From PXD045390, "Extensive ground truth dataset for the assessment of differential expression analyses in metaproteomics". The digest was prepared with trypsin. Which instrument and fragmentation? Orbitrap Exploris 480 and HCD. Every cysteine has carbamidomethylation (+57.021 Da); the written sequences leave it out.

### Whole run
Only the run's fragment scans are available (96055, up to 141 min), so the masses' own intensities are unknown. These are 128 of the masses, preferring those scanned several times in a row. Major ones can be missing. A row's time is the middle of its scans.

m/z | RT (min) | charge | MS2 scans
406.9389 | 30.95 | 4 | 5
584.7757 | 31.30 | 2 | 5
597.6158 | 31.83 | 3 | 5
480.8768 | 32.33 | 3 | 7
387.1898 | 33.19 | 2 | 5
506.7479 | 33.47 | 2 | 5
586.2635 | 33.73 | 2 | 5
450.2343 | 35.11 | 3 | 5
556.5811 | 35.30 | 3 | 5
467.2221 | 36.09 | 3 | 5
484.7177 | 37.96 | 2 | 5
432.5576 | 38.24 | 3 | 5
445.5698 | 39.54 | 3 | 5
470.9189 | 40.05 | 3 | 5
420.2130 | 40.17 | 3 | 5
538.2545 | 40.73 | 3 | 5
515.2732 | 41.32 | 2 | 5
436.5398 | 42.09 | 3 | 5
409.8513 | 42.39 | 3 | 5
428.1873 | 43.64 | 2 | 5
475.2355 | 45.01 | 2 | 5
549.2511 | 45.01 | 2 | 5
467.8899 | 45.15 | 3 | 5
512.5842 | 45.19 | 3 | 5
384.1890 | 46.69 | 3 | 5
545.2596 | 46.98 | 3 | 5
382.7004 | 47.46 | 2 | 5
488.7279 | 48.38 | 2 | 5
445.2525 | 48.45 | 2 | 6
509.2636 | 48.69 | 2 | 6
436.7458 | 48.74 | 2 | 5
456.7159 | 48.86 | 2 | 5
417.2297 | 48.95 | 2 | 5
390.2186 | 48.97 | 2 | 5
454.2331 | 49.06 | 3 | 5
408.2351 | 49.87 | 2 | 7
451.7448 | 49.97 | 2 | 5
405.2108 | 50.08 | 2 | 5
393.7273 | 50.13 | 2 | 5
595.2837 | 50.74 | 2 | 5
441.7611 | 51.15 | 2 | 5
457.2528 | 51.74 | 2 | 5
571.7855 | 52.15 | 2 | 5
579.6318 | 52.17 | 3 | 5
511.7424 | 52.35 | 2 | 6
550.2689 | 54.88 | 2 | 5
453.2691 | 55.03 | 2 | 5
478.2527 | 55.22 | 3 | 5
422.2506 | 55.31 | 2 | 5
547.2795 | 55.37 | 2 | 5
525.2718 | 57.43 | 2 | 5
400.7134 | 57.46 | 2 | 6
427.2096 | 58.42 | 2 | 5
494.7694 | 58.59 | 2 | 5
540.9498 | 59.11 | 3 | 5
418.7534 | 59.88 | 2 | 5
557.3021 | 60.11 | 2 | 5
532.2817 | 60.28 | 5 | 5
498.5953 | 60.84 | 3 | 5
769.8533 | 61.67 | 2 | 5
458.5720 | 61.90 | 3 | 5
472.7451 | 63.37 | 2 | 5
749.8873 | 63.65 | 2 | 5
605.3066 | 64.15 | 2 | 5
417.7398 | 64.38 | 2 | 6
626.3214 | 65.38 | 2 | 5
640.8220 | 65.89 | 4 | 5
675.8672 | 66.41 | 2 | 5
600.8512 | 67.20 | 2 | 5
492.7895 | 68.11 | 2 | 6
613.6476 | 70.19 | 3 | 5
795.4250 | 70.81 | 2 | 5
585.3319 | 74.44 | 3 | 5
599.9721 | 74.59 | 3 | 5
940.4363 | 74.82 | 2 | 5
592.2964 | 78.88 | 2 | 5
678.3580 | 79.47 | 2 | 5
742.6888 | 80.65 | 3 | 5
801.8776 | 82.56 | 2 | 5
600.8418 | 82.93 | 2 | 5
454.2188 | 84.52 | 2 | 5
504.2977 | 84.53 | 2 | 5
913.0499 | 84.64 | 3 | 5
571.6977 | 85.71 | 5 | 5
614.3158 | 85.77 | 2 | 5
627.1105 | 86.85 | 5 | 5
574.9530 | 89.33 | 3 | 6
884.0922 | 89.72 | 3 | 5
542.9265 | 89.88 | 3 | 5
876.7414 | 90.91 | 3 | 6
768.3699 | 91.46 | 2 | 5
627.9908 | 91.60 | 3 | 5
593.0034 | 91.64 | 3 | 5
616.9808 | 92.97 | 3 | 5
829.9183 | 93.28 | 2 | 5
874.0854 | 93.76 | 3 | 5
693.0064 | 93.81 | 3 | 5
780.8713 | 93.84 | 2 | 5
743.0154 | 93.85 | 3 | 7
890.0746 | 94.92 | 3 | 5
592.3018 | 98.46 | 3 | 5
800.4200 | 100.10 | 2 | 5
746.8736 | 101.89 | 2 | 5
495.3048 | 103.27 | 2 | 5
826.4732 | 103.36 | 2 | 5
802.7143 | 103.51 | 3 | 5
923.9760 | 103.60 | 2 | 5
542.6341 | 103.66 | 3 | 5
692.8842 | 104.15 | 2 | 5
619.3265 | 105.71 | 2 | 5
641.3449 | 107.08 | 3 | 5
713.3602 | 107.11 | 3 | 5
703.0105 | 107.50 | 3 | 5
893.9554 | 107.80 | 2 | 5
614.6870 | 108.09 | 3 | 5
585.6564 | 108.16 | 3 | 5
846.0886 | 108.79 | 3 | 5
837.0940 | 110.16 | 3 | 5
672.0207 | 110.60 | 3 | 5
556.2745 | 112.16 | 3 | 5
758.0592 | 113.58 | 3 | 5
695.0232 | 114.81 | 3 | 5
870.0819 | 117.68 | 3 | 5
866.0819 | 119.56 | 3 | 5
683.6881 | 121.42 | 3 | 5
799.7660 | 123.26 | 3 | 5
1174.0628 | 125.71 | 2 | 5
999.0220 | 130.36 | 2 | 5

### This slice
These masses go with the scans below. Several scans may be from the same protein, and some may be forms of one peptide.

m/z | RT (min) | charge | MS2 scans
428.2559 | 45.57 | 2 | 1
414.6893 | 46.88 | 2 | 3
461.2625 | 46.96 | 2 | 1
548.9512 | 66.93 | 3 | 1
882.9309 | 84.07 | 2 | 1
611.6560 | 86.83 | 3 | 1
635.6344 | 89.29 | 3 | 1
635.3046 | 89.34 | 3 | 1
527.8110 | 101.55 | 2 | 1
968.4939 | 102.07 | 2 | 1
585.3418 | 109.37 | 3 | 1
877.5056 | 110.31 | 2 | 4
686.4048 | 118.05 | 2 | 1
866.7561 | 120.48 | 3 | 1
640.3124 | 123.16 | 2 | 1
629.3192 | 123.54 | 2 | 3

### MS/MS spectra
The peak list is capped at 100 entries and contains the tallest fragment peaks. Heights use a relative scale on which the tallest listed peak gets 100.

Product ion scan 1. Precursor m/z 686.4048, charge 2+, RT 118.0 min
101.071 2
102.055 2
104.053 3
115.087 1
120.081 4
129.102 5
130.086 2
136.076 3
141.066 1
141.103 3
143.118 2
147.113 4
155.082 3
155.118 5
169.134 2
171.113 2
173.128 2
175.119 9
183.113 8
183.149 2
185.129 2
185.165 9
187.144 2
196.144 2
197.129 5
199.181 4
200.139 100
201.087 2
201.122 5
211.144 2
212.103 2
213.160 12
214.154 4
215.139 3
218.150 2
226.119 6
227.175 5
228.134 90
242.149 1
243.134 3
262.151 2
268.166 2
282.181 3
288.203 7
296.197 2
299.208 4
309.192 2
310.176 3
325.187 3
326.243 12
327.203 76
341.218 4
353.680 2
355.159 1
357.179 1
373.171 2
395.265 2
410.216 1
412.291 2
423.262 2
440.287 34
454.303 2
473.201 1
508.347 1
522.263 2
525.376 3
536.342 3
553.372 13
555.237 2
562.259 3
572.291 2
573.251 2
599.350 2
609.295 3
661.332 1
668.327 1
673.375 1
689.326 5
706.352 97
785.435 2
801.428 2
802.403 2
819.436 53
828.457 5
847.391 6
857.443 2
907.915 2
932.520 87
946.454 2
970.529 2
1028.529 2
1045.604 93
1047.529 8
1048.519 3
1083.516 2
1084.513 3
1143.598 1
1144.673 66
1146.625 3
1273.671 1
Top hit: NIVIIIPSFAER (0.99)
Source protein: cysteine synthase (cysK, Q1MMH2, Rhizobium johnstonii)
Labelled peaks: a2 = 200.14; y6 = 706.35; y9 = 1045.60; b2 = 228.13; y8 = 932.52; b3 = 327.20; y10 = 1144.67; y7 = 819.44; b4 = 440.29; b5 = 553.37; internal IVI = 326.24; internal IV = 213.16; y1 = 175.12; internal IV-CO = 185.17; y6-NH3 = 689.33; internal II = 227.18; F immonium = 120.08; a3 = 299.21; internal II-CO = 199.18; b3-NH3 = 310.18; a5 = 525.38; y5 = 609.30; b5-NH3 = 536.34; internal IP = 211.14; y4 = 522.26; y7-NH3 = 802.40; y6 2+ = 353.68; internal IP-CO = 183.15; E immonium = 102.06; b3-H2O = 309.19; b4-NH3 = 423.26; y7-H2O = 801.43; a4 = 412.29; internal AE = 201.09
Probably co-isolated: AVLEEFPAIAAVGEVGDSQR (3+, m/z 686.69): b2 = 171.11; y5 = 562.26; y8 = 847.39; b8 = 857.44; y9 = 946.45; b9 = 970.53

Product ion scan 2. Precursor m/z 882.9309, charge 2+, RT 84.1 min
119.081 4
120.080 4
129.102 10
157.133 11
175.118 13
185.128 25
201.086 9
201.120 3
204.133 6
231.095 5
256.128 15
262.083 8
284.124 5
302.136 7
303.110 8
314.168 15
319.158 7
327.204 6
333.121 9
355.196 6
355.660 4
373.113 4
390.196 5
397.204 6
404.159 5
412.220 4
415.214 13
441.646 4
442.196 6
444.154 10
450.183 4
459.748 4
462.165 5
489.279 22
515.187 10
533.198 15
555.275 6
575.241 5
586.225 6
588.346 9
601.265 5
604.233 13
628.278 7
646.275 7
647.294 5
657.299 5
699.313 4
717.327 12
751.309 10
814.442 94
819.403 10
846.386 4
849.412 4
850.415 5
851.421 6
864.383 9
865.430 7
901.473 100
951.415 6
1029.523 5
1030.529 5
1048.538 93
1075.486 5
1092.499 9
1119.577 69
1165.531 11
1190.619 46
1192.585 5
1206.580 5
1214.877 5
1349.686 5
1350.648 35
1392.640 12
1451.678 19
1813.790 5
Top hit: IAETCAAFSPEVSNLR (0.99)
Source protein: 3-carboxy-cis,cis-muconate cycloisomerase (pRL110085, Q1M6V2, Rhizobium johnstonii)
Labelled peaks: y8 = 901.47; y7 = 814.44; y9 = 1048.54; y10 = 1119.58; y11 = 1190.62; y12 = 1350.65; b2 = 185.13; y4 = 489.28; y13 = 1451.68; b3 = 314.17; y1 = 175.12; b4 = 415.21; b7 = 717.33; a2 = 157.13; b8 = 864.38; y5 = 588.35; internal AE = 201.09; internal TCA = 333.12; internal TC = 262.08; internal CAA = 303.11; internal AET = 302.14; b6 = 646.28; b6-H2O = 628.28; b4-H2O = 397.20; b9 = 951.42; internal AET-H2O = 284.12; y9-H2O = 1030.53; internal AETC = 462.17; internal TCAA = 404.16; b5 = 575.24; internal ET = 231.10; b7-H2O = 699.31; b8-H2O = 846.39; F immonium = 120.08

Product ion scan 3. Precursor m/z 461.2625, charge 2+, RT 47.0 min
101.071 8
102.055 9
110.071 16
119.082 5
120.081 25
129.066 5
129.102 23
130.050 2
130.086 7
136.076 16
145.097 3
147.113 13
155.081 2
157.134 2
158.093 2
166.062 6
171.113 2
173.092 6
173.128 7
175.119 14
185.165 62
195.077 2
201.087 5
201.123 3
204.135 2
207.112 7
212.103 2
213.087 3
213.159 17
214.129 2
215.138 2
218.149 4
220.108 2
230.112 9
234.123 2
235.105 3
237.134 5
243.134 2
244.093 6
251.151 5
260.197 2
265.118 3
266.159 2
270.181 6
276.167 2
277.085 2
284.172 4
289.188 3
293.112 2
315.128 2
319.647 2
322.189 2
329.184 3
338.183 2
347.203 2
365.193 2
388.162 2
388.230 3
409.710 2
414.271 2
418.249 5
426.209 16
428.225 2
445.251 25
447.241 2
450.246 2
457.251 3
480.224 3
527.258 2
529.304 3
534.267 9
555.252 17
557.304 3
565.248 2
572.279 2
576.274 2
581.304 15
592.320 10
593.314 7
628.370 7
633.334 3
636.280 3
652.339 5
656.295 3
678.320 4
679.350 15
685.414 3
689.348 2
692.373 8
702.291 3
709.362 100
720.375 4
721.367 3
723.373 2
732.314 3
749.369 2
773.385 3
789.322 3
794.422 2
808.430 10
Top hit: LVGAYAATR (0.99)
Source protein: Bacterial bifunctional deaminase-reductase C-terminal domain-containing protein (RL1220, Q1MJZ4, Rhizobium johnstonii)
Labelled peaks: y7 = 709.36; a2 = 185.17; b2 = 213.16; Y immonium = 136.08; y5 = 581.30; y1 = 175.12; y8 = 808.43; b3 = 270.18; y6 = 652.34; b6-H2O = 557.30; y3 = 347.20; y1-NH3 = 158.09; y2 = 276.17
Probably co-isolated: RGPDEM[+15.9949]SFGNVR (3+, m/z 460.88): b2 = 214.13; y3 = 388.23; b4 = 426.21; y4 = 445.25; b5 = 555.25; y5 = 592.32; y6 = 679.35; b6 = 702.29; b7 = 789.32

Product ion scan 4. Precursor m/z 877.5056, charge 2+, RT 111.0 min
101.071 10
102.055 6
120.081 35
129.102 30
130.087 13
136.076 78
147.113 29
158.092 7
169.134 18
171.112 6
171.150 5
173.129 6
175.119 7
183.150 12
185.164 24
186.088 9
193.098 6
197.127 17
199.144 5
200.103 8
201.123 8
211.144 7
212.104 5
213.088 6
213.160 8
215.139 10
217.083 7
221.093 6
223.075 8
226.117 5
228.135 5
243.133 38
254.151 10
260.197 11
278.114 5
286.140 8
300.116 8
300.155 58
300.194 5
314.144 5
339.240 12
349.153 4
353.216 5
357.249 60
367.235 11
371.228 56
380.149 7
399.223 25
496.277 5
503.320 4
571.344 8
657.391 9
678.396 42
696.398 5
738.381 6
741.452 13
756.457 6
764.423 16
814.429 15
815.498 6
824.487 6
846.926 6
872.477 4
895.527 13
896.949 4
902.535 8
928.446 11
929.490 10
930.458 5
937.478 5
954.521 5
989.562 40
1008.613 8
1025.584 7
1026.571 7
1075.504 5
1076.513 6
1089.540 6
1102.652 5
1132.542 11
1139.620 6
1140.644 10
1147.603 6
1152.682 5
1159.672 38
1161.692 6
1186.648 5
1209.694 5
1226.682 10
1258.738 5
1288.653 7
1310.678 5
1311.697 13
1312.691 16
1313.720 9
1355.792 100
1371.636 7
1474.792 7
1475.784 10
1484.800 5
Top hit: LEGVPVGISSGAALTAAIK (0.99)
Source protein: cysteine synthase (cysK, Q1MMH2, Rhizobium johnstonii)
Labelled peaks: y15 = 1355.79; b3 = 300.16; a4 = 371.23; y15 2+ = 678.40; y11 = 989.56; b2 = 243.13; y13 = 1159.67; y1-H2O = 129.10; y1 = 147.11; b4 = 399.22; y1-NH3 = 130.09; y8-NH3 = 741.45; internal PVGI = 367.24; y2 = 260.20; internal GVP = 254.15; a2 = 215.14; y10 = 902.54; internal EGV = 286.14; internal GAA = 200.10; y9 = 815.50; E immonium = 102.06; y14 = 1258.74; y12 = 1102.65; b5 = 496.28; internal GVPV = 353.22; y5 = 503.32

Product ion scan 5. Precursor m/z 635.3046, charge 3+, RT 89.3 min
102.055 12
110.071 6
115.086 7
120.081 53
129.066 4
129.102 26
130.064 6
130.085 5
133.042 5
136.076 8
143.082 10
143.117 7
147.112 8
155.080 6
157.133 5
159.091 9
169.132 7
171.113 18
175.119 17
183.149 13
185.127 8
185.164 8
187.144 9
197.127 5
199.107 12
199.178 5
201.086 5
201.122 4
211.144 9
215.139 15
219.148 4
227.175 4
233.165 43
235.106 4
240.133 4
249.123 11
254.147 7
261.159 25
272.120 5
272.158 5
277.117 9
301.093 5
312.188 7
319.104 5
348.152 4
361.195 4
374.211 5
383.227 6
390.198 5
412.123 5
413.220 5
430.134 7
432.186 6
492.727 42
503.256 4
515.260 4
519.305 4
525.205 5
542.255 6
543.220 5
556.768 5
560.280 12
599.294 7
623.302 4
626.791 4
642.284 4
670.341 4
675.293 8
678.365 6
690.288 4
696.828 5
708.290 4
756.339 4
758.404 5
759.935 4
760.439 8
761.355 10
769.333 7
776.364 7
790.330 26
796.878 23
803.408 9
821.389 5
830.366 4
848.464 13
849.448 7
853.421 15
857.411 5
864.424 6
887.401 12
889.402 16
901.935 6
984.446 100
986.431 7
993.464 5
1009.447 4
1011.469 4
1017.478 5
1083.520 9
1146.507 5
Top hit: LFECGTLVPGCAWHTR (0.99)
Source protein: Small metal-binding protein (BA011_13445, A0A1B1CA76, Rhizobium leguminosarum)
Labelled peaks: y8 = 984.45; F immonium = 120.08; a2 = 233.17; y8 2+ = 492.73; b2 = 261.16; y1 = 175.12; y7 = 887.40; E immonium = 102.06; y9 = 1083.52; W immonium = 159.09; y4 = 599.29; y9 2+ = 542.26; H immonium = 110.07; internal GTL = 272.16; y3 = 413.22; b7 = 821.39; internal CGT = 319.10; b3 = 390.20; C(cam) immonium = 133.04; y5 = 670.34; y6 = 830.37; b6 = 708.29; b6-H2O = 690.29
Probably co-isolated: TPLAEFVEKVDDGEAQR (3+, m/z 635.32): b2 = 199.11; b3 = 312.19; y3 = 374.21; b4 = 383.23; y4 = 503.26; y5 = 560.28; b7 = 758.40; y7 = 790.33; y8 = 889.40

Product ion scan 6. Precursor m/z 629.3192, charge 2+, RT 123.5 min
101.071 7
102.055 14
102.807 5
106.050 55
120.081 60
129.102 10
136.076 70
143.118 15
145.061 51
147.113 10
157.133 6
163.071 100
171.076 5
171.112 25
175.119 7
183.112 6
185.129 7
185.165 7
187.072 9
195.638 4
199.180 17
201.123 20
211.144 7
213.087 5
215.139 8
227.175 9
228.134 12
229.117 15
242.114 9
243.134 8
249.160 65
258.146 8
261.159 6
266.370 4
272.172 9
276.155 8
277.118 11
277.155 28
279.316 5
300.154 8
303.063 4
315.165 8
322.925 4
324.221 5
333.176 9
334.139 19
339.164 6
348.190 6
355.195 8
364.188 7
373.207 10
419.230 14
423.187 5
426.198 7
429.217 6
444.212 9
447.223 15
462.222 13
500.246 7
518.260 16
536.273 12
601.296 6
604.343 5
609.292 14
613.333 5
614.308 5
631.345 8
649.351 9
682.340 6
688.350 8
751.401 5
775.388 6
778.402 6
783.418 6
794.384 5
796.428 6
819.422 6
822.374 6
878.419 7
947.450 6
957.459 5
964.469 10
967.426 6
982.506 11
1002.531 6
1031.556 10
Top hit: YLSTALFEGLGS (0.99)
Source protein: cysteine synthase (cysK, Q1MMH2, Rhizobium johnstonii)
Labelled peaks: y2 = 163.07; Y immonium = 136.08; a2 = 249.16; F immonium = 120.08; y1 = 106.05; y2-H2O = 145.06; b2 = 277.16; internal GL = 171.11; internal LS = 201.12; internal FEG = 334.14; b5-H2O = 518.26; b4-H2O = 447.22; internal GL-CO = 143.12; E immonium = 102.06; y6 = 609.29; y5 = 462.22; b5 = 536.27; internal GLG = 228.13; internal FE = 277.12; b9-H2O = 964.47; internal LSTA = 373.21; y5-H2O = 444.21; b6 = 649.35; internal EG = 187.07; y4 = 333.18; b6-H2O = 631.35; internal EGL = 300.15; y4-H2O = 315.17; y3-H2O = 258.15; y3 = 276.16; internal AL = 185.13; b3 = 364.19; internal AL-CO = 157.13; b7-H2O = 778.40; y8-H2O = 775.39; b7 = 796.43; internal LF = 261.16; internal LS-H2O = 183.11

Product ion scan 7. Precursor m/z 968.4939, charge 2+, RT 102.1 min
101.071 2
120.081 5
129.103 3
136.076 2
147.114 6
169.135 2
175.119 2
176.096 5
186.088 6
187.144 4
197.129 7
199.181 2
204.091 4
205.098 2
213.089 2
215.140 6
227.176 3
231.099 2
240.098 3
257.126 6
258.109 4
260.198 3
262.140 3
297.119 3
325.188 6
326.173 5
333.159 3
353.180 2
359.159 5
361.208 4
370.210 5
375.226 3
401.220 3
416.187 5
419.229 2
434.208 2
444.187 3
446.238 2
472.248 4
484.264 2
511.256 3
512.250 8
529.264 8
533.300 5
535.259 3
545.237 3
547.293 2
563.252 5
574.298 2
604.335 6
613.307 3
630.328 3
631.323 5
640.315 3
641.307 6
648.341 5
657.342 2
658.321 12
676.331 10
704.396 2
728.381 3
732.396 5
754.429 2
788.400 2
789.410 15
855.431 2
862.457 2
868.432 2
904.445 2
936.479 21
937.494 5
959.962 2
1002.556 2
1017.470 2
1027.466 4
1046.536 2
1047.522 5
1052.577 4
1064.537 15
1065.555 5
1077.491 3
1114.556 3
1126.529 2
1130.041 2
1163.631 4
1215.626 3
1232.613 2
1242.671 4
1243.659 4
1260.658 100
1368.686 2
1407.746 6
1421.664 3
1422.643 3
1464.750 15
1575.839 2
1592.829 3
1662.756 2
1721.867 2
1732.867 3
Top hit: LTEQGFPVQFGGAAGTLDK (0.99)
Source protein: 3-carboxy-cis,cis-muconate cycloisomerase (pRL110085, Q1M6V2, Rhizobium johnstonii)
Labelled peaks: y13 = 1260.66; y10 = 936.48; y9 = 789.41; y11 = 1064.54; y15 = 1464.75; b6-H2O = 658.32; b6 = 676.33; b5 = 529.26; b2-H2O = 197.13; internal PVQ = 325.19; internal QG = 186.09; y1 = 147.11; b2 = 215.14; y14 = 1407.75; y6 = 604.34; internal GGAA = 257.13; F immonium = 120.08; y8 = 732.40; y11-NH3 = 1047.52; internal TEQ = 359.16; b3-H2O = 326.17; y5 = 533.30; a6 = 648.34; y13-H2O = 1242.67; internal EQ = 258.11; a2 = 187.14; b4 = 472.25; internal QGF = 333.16; internal GFPV = 401.22; internal EQ-H2O = 240.10; y1-H2O = 129.10; y3 = 375.23; b5-H2O = 511.26; y16 = 1592.83; y2 = 262.14; parent-NH3 2+ = 959.96; Q immonium = 101.07; internal TE = 231.10; y16-NH3 2+ = 788.40; internal GF = 205.10; b8-NH3 = 855.43; y11-H2O = 1046.54; internal TE-H2O = 213.09; y17 = 1721.87

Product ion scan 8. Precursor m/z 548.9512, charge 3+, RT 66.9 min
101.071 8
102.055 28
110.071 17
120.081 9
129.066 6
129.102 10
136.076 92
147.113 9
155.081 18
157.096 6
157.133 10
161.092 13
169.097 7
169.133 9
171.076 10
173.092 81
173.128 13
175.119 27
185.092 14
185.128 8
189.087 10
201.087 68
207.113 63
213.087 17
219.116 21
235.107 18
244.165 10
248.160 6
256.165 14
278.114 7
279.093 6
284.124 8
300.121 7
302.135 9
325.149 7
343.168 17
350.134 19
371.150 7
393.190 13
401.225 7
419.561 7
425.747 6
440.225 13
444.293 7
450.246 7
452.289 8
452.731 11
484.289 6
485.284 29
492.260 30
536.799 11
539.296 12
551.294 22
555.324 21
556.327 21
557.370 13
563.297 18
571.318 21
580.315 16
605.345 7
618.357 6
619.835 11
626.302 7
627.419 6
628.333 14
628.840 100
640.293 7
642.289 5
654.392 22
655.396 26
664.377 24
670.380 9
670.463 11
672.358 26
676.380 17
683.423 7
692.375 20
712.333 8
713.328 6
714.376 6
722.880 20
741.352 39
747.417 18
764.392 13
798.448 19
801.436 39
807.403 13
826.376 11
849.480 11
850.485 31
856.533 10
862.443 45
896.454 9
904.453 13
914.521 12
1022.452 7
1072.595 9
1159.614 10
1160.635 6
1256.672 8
Top hit: AETSPSGTIHLTFQR (0.99)
Source protein: Bacterial bifunctional deaminase-reductase C-terminal domain-containing protein (RL1220, Q1MJZ4, Rhizobium johnstonii)
Labelled peaks: y11 2+ = 628.84; a2 = 173.09; b2 = 201.09; y6 = 801.44; E immonium = 102.06; y1 = 175.12; y12 2+ = 672.36; y5 = 664.38; y4 = 551.29; y13 2+ = 722.88; H immonium = 110.07; y10 2+ = 580.32; y7 = 914.52; y9 2+ = 536.80; y11-H2O 2+ = 619.84; y10 = 1159.61; F immonium = 120.08; y9 = 1072.60; b3 = 302.14; y11 = 1256.67; Q immonium = 101.07; b3-H2O = 284.12; y3 = 450.25; y6 2+ = 401.23
Probably co-isolated: RGEPVSDPDSIVSMR (3+, m/z 548.94): y3 = 393.19; b4 = 440.23; y4 = 492.26; b5 = 539.30; y5 = 605.35; y6 = 692.38; b7 = 741.35; y7 = 807.40; y8 = 904.45

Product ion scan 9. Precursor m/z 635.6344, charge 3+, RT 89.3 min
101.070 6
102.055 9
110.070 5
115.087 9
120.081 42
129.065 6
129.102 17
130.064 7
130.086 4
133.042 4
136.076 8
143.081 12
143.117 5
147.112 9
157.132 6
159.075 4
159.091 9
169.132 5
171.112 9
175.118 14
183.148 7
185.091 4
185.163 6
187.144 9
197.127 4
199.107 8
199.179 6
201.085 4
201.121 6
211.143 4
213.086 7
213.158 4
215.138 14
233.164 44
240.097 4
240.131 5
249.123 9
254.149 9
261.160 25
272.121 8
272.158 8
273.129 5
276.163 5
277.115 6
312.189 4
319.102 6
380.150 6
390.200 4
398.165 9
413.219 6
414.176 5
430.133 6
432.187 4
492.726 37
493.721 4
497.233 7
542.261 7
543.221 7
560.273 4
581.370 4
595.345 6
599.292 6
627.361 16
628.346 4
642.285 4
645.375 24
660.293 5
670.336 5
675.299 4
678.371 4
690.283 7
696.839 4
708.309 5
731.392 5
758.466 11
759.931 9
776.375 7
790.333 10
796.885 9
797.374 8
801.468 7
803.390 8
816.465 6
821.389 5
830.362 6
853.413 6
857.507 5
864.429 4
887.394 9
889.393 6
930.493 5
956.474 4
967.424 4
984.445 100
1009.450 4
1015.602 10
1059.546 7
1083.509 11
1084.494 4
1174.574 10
Top hit: LFECGTLVPGCAWHTR with an M+1 precursor (0.99)
Source protein: Small metal-binding protein (BA011_13445, A0A1B1CA76, Rhizobium leguminosarum)
Labelled peaks: y8 = 984.45; a2 = 233.16; F immonium = 120.08; y8 2+ = 492.73; b2 = 261.16; y1 = 175.12; y9 = 1083.51; E immonium = 102.06; internal VPG = 254.15; W immonium = 159.09; y7 = 887.39; internal GTL = 272.16; b7-H2O = 803.39; y9 2+ = 542.26; b6-H2O = 690.28; y6 = 830.36; y3 = 413.22; y5 = 670.34; y2 = 276.16; b7 = 821.39; b6 = 708.31; H immonium = 110.07; b3 = 390.20; internal CGTL = 432.19; C(cam) immonium = 133.04; y8-NH3 = 967.42

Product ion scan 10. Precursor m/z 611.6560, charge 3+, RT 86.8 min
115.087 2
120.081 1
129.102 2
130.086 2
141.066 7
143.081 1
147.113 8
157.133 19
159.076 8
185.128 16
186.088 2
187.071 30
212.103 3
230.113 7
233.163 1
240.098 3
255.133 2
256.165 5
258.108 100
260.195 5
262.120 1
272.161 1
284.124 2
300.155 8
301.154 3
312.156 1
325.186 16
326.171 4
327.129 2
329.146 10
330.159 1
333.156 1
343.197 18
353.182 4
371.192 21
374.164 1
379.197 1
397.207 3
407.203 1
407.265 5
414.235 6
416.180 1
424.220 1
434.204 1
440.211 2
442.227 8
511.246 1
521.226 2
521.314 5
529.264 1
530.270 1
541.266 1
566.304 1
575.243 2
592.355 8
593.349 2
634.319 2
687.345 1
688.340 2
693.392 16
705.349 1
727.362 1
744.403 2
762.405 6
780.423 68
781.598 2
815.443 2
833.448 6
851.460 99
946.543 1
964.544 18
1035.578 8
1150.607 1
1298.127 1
Top hit: unidentified
Several fragments fit a peptide of similar m/z: ADALASTANFLK (2+, m/z 611.33): y1 = 147.11; b2 = 187.07; b3 = 258.11; y2 = 260.20; b4 = 371.19; y3 = 407.27; b5 = 442.23; b6 = 529.26; y6 = 693.39; y7 = 780.42; y8 = 851.46; y9 = 964.54; y10 = 1035.58; y11 = 1150.61

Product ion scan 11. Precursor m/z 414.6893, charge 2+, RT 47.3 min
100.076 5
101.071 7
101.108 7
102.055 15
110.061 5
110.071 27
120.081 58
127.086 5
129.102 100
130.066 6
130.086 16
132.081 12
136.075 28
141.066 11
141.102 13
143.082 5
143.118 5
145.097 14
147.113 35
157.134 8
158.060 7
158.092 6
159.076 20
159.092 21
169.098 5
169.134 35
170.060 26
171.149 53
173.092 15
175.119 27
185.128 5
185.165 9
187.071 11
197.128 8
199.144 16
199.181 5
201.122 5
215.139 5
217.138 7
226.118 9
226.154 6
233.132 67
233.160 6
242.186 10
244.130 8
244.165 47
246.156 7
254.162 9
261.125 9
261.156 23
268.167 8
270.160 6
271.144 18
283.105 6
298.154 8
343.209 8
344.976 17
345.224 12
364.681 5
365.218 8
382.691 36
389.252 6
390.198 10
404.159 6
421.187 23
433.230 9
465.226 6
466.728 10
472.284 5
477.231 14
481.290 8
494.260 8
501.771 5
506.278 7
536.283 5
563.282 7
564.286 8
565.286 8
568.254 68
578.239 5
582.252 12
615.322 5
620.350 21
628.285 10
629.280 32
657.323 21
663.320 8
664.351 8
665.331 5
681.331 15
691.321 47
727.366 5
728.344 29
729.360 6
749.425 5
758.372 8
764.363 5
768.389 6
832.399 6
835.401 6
Top hit: unknown

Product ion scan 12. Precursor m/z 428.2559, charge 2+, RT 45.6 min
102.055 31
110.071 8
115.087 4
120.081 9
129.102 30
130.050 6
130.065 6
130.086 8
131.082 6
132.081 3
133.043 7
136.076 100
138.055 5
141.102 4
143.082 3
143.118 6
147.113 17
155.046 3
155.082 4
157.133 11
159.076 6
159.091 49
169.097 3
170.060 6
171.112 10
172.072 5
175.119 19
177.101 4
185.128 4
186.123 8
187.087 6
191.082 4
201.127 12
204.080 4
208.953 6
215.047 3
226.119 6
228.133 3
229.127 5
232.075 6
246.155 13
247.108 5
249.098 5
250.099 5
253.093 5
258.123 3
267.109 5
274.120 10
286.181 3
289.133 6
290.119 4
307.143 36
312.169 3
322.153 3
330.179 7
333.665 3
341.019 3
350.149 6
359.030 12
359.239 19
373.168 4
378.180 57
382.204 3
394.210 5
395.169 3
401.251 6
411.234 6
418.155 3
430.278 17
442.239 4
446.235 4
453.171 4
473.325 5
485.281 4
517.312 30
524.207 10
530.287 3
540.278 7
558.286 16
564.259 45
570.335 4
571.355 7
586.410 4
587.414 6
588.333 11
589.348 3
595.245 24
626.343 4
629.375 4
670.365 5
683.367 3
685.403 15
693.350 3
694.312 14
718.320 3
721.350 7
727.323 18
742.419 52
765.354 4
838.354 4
Top hit: IGGGPTVVR (0.90)
Source protein: Bacterial bifunctional deaminase-reductase C-terminal domain-containing protein (RL1220, Q1MJZ4, Rhizobium johnstonii)
Labelled peaks: y8 = 742.42; y1 = 175.12; y7 = 685.40; b2 = 171.11; y5 = 571.36; a2 = 143.12; y5 2+ = 286.18; b5 = 382.20; b3 = 228.13
Probably co-isolated: AADHEAVASALAR (3+, m/z 427.89): b2 = 143.08; y2 = 246.16; y3 = 359.24; b4 = 395.17; y4 = 430.28; y5 = 517.31; b5 = 524.21; b6 = 595.25; b7 = 694.31; b8 = 765.35

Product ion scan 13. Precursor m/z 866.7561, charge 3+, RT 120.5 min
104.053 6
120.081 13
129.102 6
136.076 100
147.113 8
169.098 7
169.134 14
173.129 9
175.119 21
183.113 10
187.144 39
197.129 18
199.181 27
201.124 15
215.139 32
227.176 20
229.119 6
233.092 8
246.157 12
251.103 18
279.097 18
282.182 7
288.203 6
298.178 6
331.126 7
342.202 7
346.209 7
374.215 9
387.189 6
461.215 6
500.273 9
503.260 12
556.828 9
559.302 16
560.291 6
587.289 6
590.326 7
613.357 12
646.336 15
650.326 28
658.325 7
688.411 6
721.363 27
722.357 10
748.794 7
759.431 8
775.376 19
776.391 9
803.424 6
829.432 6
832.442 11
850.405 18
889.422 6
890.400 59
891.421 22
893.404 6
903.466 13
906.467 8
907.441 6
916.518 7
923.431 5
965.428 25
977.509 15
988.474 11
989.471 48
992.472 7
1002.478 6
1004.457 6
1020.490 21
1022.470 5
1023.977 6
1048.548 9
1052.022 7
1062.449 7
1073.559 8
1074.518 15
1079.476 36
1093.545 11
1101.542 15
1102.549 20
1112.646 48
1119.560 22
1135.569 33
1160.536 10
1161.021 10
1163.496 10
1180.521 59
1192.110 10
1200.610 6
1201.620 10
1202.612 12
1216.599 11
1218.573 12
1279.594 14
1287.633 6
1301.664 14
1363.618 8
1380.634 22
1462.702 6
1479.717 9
Top hit: ILDTGIYDEVVTVTNDEAFEQAR (0.99)
Source protein: cysteine synthase (cysK, Q1MMH2, Rhizobium johnstonii)
Labelled peaks: Y immonium = 136.08; y10 = 1180.52; y9 = 1079.48; y5 = 650.33; y6 = 721.36; a2 = 199.18; y8 = 965.43; b10 = 1119.56; y12 = 1380.63; y1 = 175.12; b9 = 1020.49; b10-H2O 13C = 1102.55; b2 = 227.18; internal YD = 279.10; y7 = 850.41; internal YD-CO = 251.10; b10-H2O = 1101.54; internal VT = 201.12; y11 = 1279.59; b12-H2O = 1301.66; F immonium = 120.08; y2 = 246.16; b6 = 613.36; y4 = 503.26; y10-NH3 = 1163.50; internal VT-H2O = 183.11; b5 = 500.27; internal VT-CO = 173.13; y3 = 374.22; y13 = 1479.72; y12-NH3 = 1363.62; b3 = 342.20; y9-NH3 = 1062.45; internal TND = 331.13; internal LD = 229.12; b9-H2O = 1002.48; b11-H2O = 1200.61; internal LDTG = 387.19
Probably co-isolated: AAGFNPEAYTLYSYAAM[+15.9949]QTIAGAAK (3+, m/z 866.08): y1 = 147.11; y4 = 346.21; b5 = 461.22; y9 = 906.47; y10 = 977.51; y11 = 1048.55

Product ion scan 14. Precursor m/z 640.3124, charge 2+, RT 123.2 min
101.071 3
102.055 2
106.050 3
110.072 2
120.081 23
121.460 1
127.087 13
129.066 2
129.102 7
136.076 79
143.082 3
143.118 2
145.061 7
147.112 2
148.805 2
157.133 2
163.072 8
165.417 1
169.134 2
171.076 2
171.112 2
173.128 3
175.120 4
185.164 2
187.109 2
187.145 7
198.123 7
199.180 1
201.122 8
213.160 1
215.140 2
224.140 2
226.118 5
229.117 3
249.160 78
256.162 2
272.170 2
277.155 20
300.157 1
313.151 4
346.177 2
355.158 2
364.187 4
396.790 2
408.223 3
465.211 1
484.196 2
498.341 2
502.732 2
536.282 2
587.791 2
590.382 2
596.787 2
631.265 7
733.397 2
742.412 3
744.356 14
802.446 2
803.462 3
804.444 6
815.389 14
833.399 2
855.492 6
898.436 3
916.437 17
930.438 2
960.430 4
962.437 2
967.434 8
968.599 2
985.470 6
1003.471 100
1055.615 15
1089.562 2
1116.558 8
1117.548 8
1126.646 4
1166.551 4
Relative to scan 6, the neutral mass is about 21.99 Da heavier. Shared peaks include that scan's b2, b3, y1 and y2. Moved by the same mass: scan 6's y5 to 484.20, y6 to 631.27.
Top hit: YLSTALFEGLGS + a sodium ion in place of a proton (+21.982 Da) (site open) (0.90)
Source protein: cysteine synthase (cysK, Q1MMH2, Rhizobium johnstonii)
Labelled peaks: y10 = 1003.47; Y immonium = 136.08; a2 = 249.16; F immonium = 120.08; b2 = 277.16; y9 = 916.44; y8 = 815.39; y7 = 744.36; b10 = 1117.55; y2 = 163.07; y11 = 1116.56; internal LS = 201.12; y6 = 631.27; y2-H2O = 145.06; y10-H2O = 985.47; b3 = 364.19; y1 = 106.05; y9-H2O = 898.44; internal LS-CO = 173.13; y5 = 484.20; internal GL-CO = 143.12; a10 = 1089.56; internal GL = 171.11; b3-H2O = 346.18

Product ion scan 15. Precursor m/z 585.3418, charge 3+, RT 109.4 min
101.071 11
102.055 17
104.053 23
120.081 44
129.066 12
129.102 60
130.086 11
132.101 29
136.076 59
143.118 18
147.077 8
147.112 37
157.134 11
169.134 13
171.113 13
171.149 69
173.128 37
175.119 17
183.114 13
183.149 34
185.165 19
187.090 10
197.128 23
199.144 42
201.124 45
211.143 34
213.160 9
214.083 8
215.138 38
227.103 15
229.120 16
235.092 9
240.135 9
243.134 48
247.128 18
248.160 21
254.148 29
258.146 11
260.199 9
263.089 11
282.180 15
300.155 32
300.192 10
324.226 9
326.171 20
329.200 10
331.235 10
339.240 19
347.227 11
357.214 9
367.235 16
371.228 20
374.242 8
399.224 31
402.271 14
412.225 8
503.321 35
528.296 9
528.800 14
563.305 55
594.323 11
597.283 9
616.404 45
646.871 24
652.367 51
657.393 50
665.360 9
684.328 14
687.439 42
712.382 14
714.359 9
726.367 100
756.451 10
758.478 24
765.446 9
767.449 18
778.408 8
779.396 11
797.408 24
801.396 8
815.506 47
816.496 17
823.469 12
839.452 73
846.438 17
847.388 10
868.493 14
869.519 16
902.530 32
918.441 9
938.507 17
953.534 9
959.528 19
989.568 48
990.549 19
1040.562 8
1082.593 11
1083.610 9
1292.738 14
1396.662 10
Same neutral mass as scan 4, at another charge, but 2 min earlier. The peaks in common include that scan's b3, b4, y1, y2, y5, y9, y10 and y11.
Top hit: LEGVPVGISSGAALTAAIK (0.99)
Source protein: cysteine synthase (cysK, Q1MMH2, Rhizobium johnstonii)
Labelled peaks: y1-H2O = 129.10; b7 = 652.37; b2 = 243.13; y11 = 989.57; y9 = 815.51; y6 = 616.40; y7 = 687.44; a2 = 215.14; y1 = 147.11; y5 = 503.32; b3 = 300.16; y10 = 902.53; b4 = 399.22; internal GVP = 254.15; y8 = 758.48; y8-NH3 2+ = 371.23; E immonium = 102.06; internal PVGI = 367.24; y4 = 402.27; y1-NH3 = 130.09; internal GIS = 258.15; y3 = 331.24; y17 2+ = 756.45; y6-NH3 2+ = 300.19; internal VGIS = 357.21; internal GIS-H2O = 240.14; y2 = 260.20; b8 = 765.45

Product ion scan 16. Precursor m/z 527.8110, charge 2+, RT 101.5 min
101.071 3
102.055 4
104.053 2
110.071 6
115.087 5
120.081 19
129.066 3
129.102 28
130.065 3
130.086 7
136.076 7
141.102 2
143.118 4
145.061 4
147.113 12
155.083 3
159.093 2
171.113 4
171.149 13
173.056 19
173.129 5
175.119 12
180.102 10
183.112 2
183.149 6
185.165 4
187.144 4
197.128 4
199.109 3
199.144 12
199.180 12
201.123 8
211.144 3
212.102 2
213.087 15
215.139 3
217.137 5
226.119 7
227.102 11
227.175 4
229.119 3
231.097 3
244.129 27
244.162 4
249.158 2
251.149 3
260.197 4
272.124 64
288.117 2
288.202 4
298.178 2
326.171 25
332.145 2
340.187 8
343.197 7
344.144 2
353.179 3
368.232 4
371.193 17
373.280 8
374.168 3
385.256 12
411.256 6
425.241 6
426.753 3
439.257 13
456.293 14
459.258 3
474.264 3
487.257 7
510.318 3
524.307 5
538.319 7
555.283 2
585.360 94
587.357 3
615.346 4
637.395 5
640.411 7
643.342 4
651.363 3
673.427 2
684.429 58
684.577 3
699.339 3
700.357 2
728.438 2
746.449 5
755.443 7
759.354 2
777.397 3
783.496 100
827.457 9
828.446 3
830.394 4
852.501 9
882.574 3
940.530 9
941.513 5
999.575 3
Top hit: DGVVVPDLIK (0.99)
Source protein: 3-carboxy-cis,cis-muconate cycloisomerase (pRL110085, Q1M6V2, Rhizobium johnstonii)
Labelled peaks: y7 = 783.50; y5 = 585.36; b3 = 272.12; y6 = 684.43; y1-H2O = 129.10; a3 = 244.13; internal PDL = 326.17; b2 = 173.06; b4 = 371.19; internal PD = 213.09; internal PDLI = 439.26; internal VV-CO = 171.15; y1 = 147.11; internal VV = 199.14; internal LI-CO = 199.18; internal DL-CO = 201.12; y3 = 373.28; a4 = 343.20; y1-NH3 = 130.09; internal VPDL = 425.24; internal LI = 227.18; y2 = 260.20; internal VP = 197.13; a2 = 145.06; b4-H2O = 353.18; internal DL = 229.12
Probably co-isolated: IKPELFPDIAAPIR (3+, m/z 527.31): y1 = 175.12; y2 = 288.20; y3 = 385.26; y4 = 456.29; y6 = 640.41; b6 = 728.44; y7 = 755.44

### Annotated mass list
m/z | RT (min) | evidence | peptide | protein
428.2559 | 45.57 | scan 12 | IGGGPTVVR | Bacterial bifunctional deaminase-reductase C-terminal domain-containing protein (Q1MJZ4)
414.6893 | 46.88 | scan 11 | unassigned | -
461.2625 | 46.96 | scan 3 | LVGAYAATR | Bacterial bifunctional deaminase-reductase C-terminal domain-containing protein (Q1MJZ4)
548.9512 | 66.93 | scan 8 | AETSPSGTIHLTFQR | Bacterial bifunctional deaminase-reductase C-terminal domain-containing protein (Q1MJZ4)
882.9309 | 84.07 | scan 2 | IAETCAAFSPEVSNLR | 3-carboxy-cis,cis-muconate cycloisomerase (Q1M6V2)
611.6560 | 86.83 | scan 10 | unassigned | -
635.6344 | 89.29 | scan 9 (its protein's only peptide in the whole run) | LFECGTLVPGCAWHTR with an M+1 precursor | Small metal-binding protein (A0A1B1CA76) (rests on one peptide)
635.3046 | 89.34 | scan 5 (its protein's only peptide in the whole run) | LFECGTLVPGCAWHTR | Small metal-binding protein (A0A1B1CA76) (rests on one peptide)
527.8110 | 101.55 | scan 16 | DGVVVPDLIK | 3-carboxy-cis,cis-muconate cycloisomerase (Q1M6V2)
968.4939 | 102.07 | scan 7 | LTEQGFPVQFGGAAGTLDK | 3-carboxy-cis,cis-muconate cycloisomerase (Q1M6V2)
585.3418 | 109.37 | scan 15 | LEGVPVGISSGAALTAAIK | cysK
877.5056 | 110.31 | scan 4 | LEGVPVGISSGAALTAAIK | cysK
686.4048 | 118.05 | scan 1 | NIVIIIPSFAER | cysK
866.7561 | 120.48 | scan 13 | ILDTGIYDEVVTVTNDEAFEQAR | cysK
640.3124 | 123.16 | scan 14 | YLSTALFEGLGS, carrying a sodium ion in place of a proton (+21.982 Da) at an undetermined site | cysK
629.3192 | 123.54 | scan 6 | YLSTALFEGLGS | cysK

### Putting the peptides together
- Scans 1, 4, 6, 13, 14 and 15: 4 peptides of cysteine synthase (cysK, Q1MMH2, Rhizobium johnstonii). These scans cover residues 241-263, 268-286 and 297-320 of its 320 residues.
- Scans 2, 7 and 16: 3 peptides of 3-carboxy-cis,cis-muconate cycloisomerase (pRL110085, Q1M6V2, Rhizobium johnstonii). These scans cover residues 58-73, 79-88 and 182-200 of its 348 residues.
- Scans 3, 8 and 12: 3 peptides of Bacterial bifunctional deaminase-reductase C-terminal domain-containing protein (RL1220, Q1MJZ4, Rhizobium johnstonii). These scans cover residues 33-41, 150-158 and 199-213 of its 213 residues.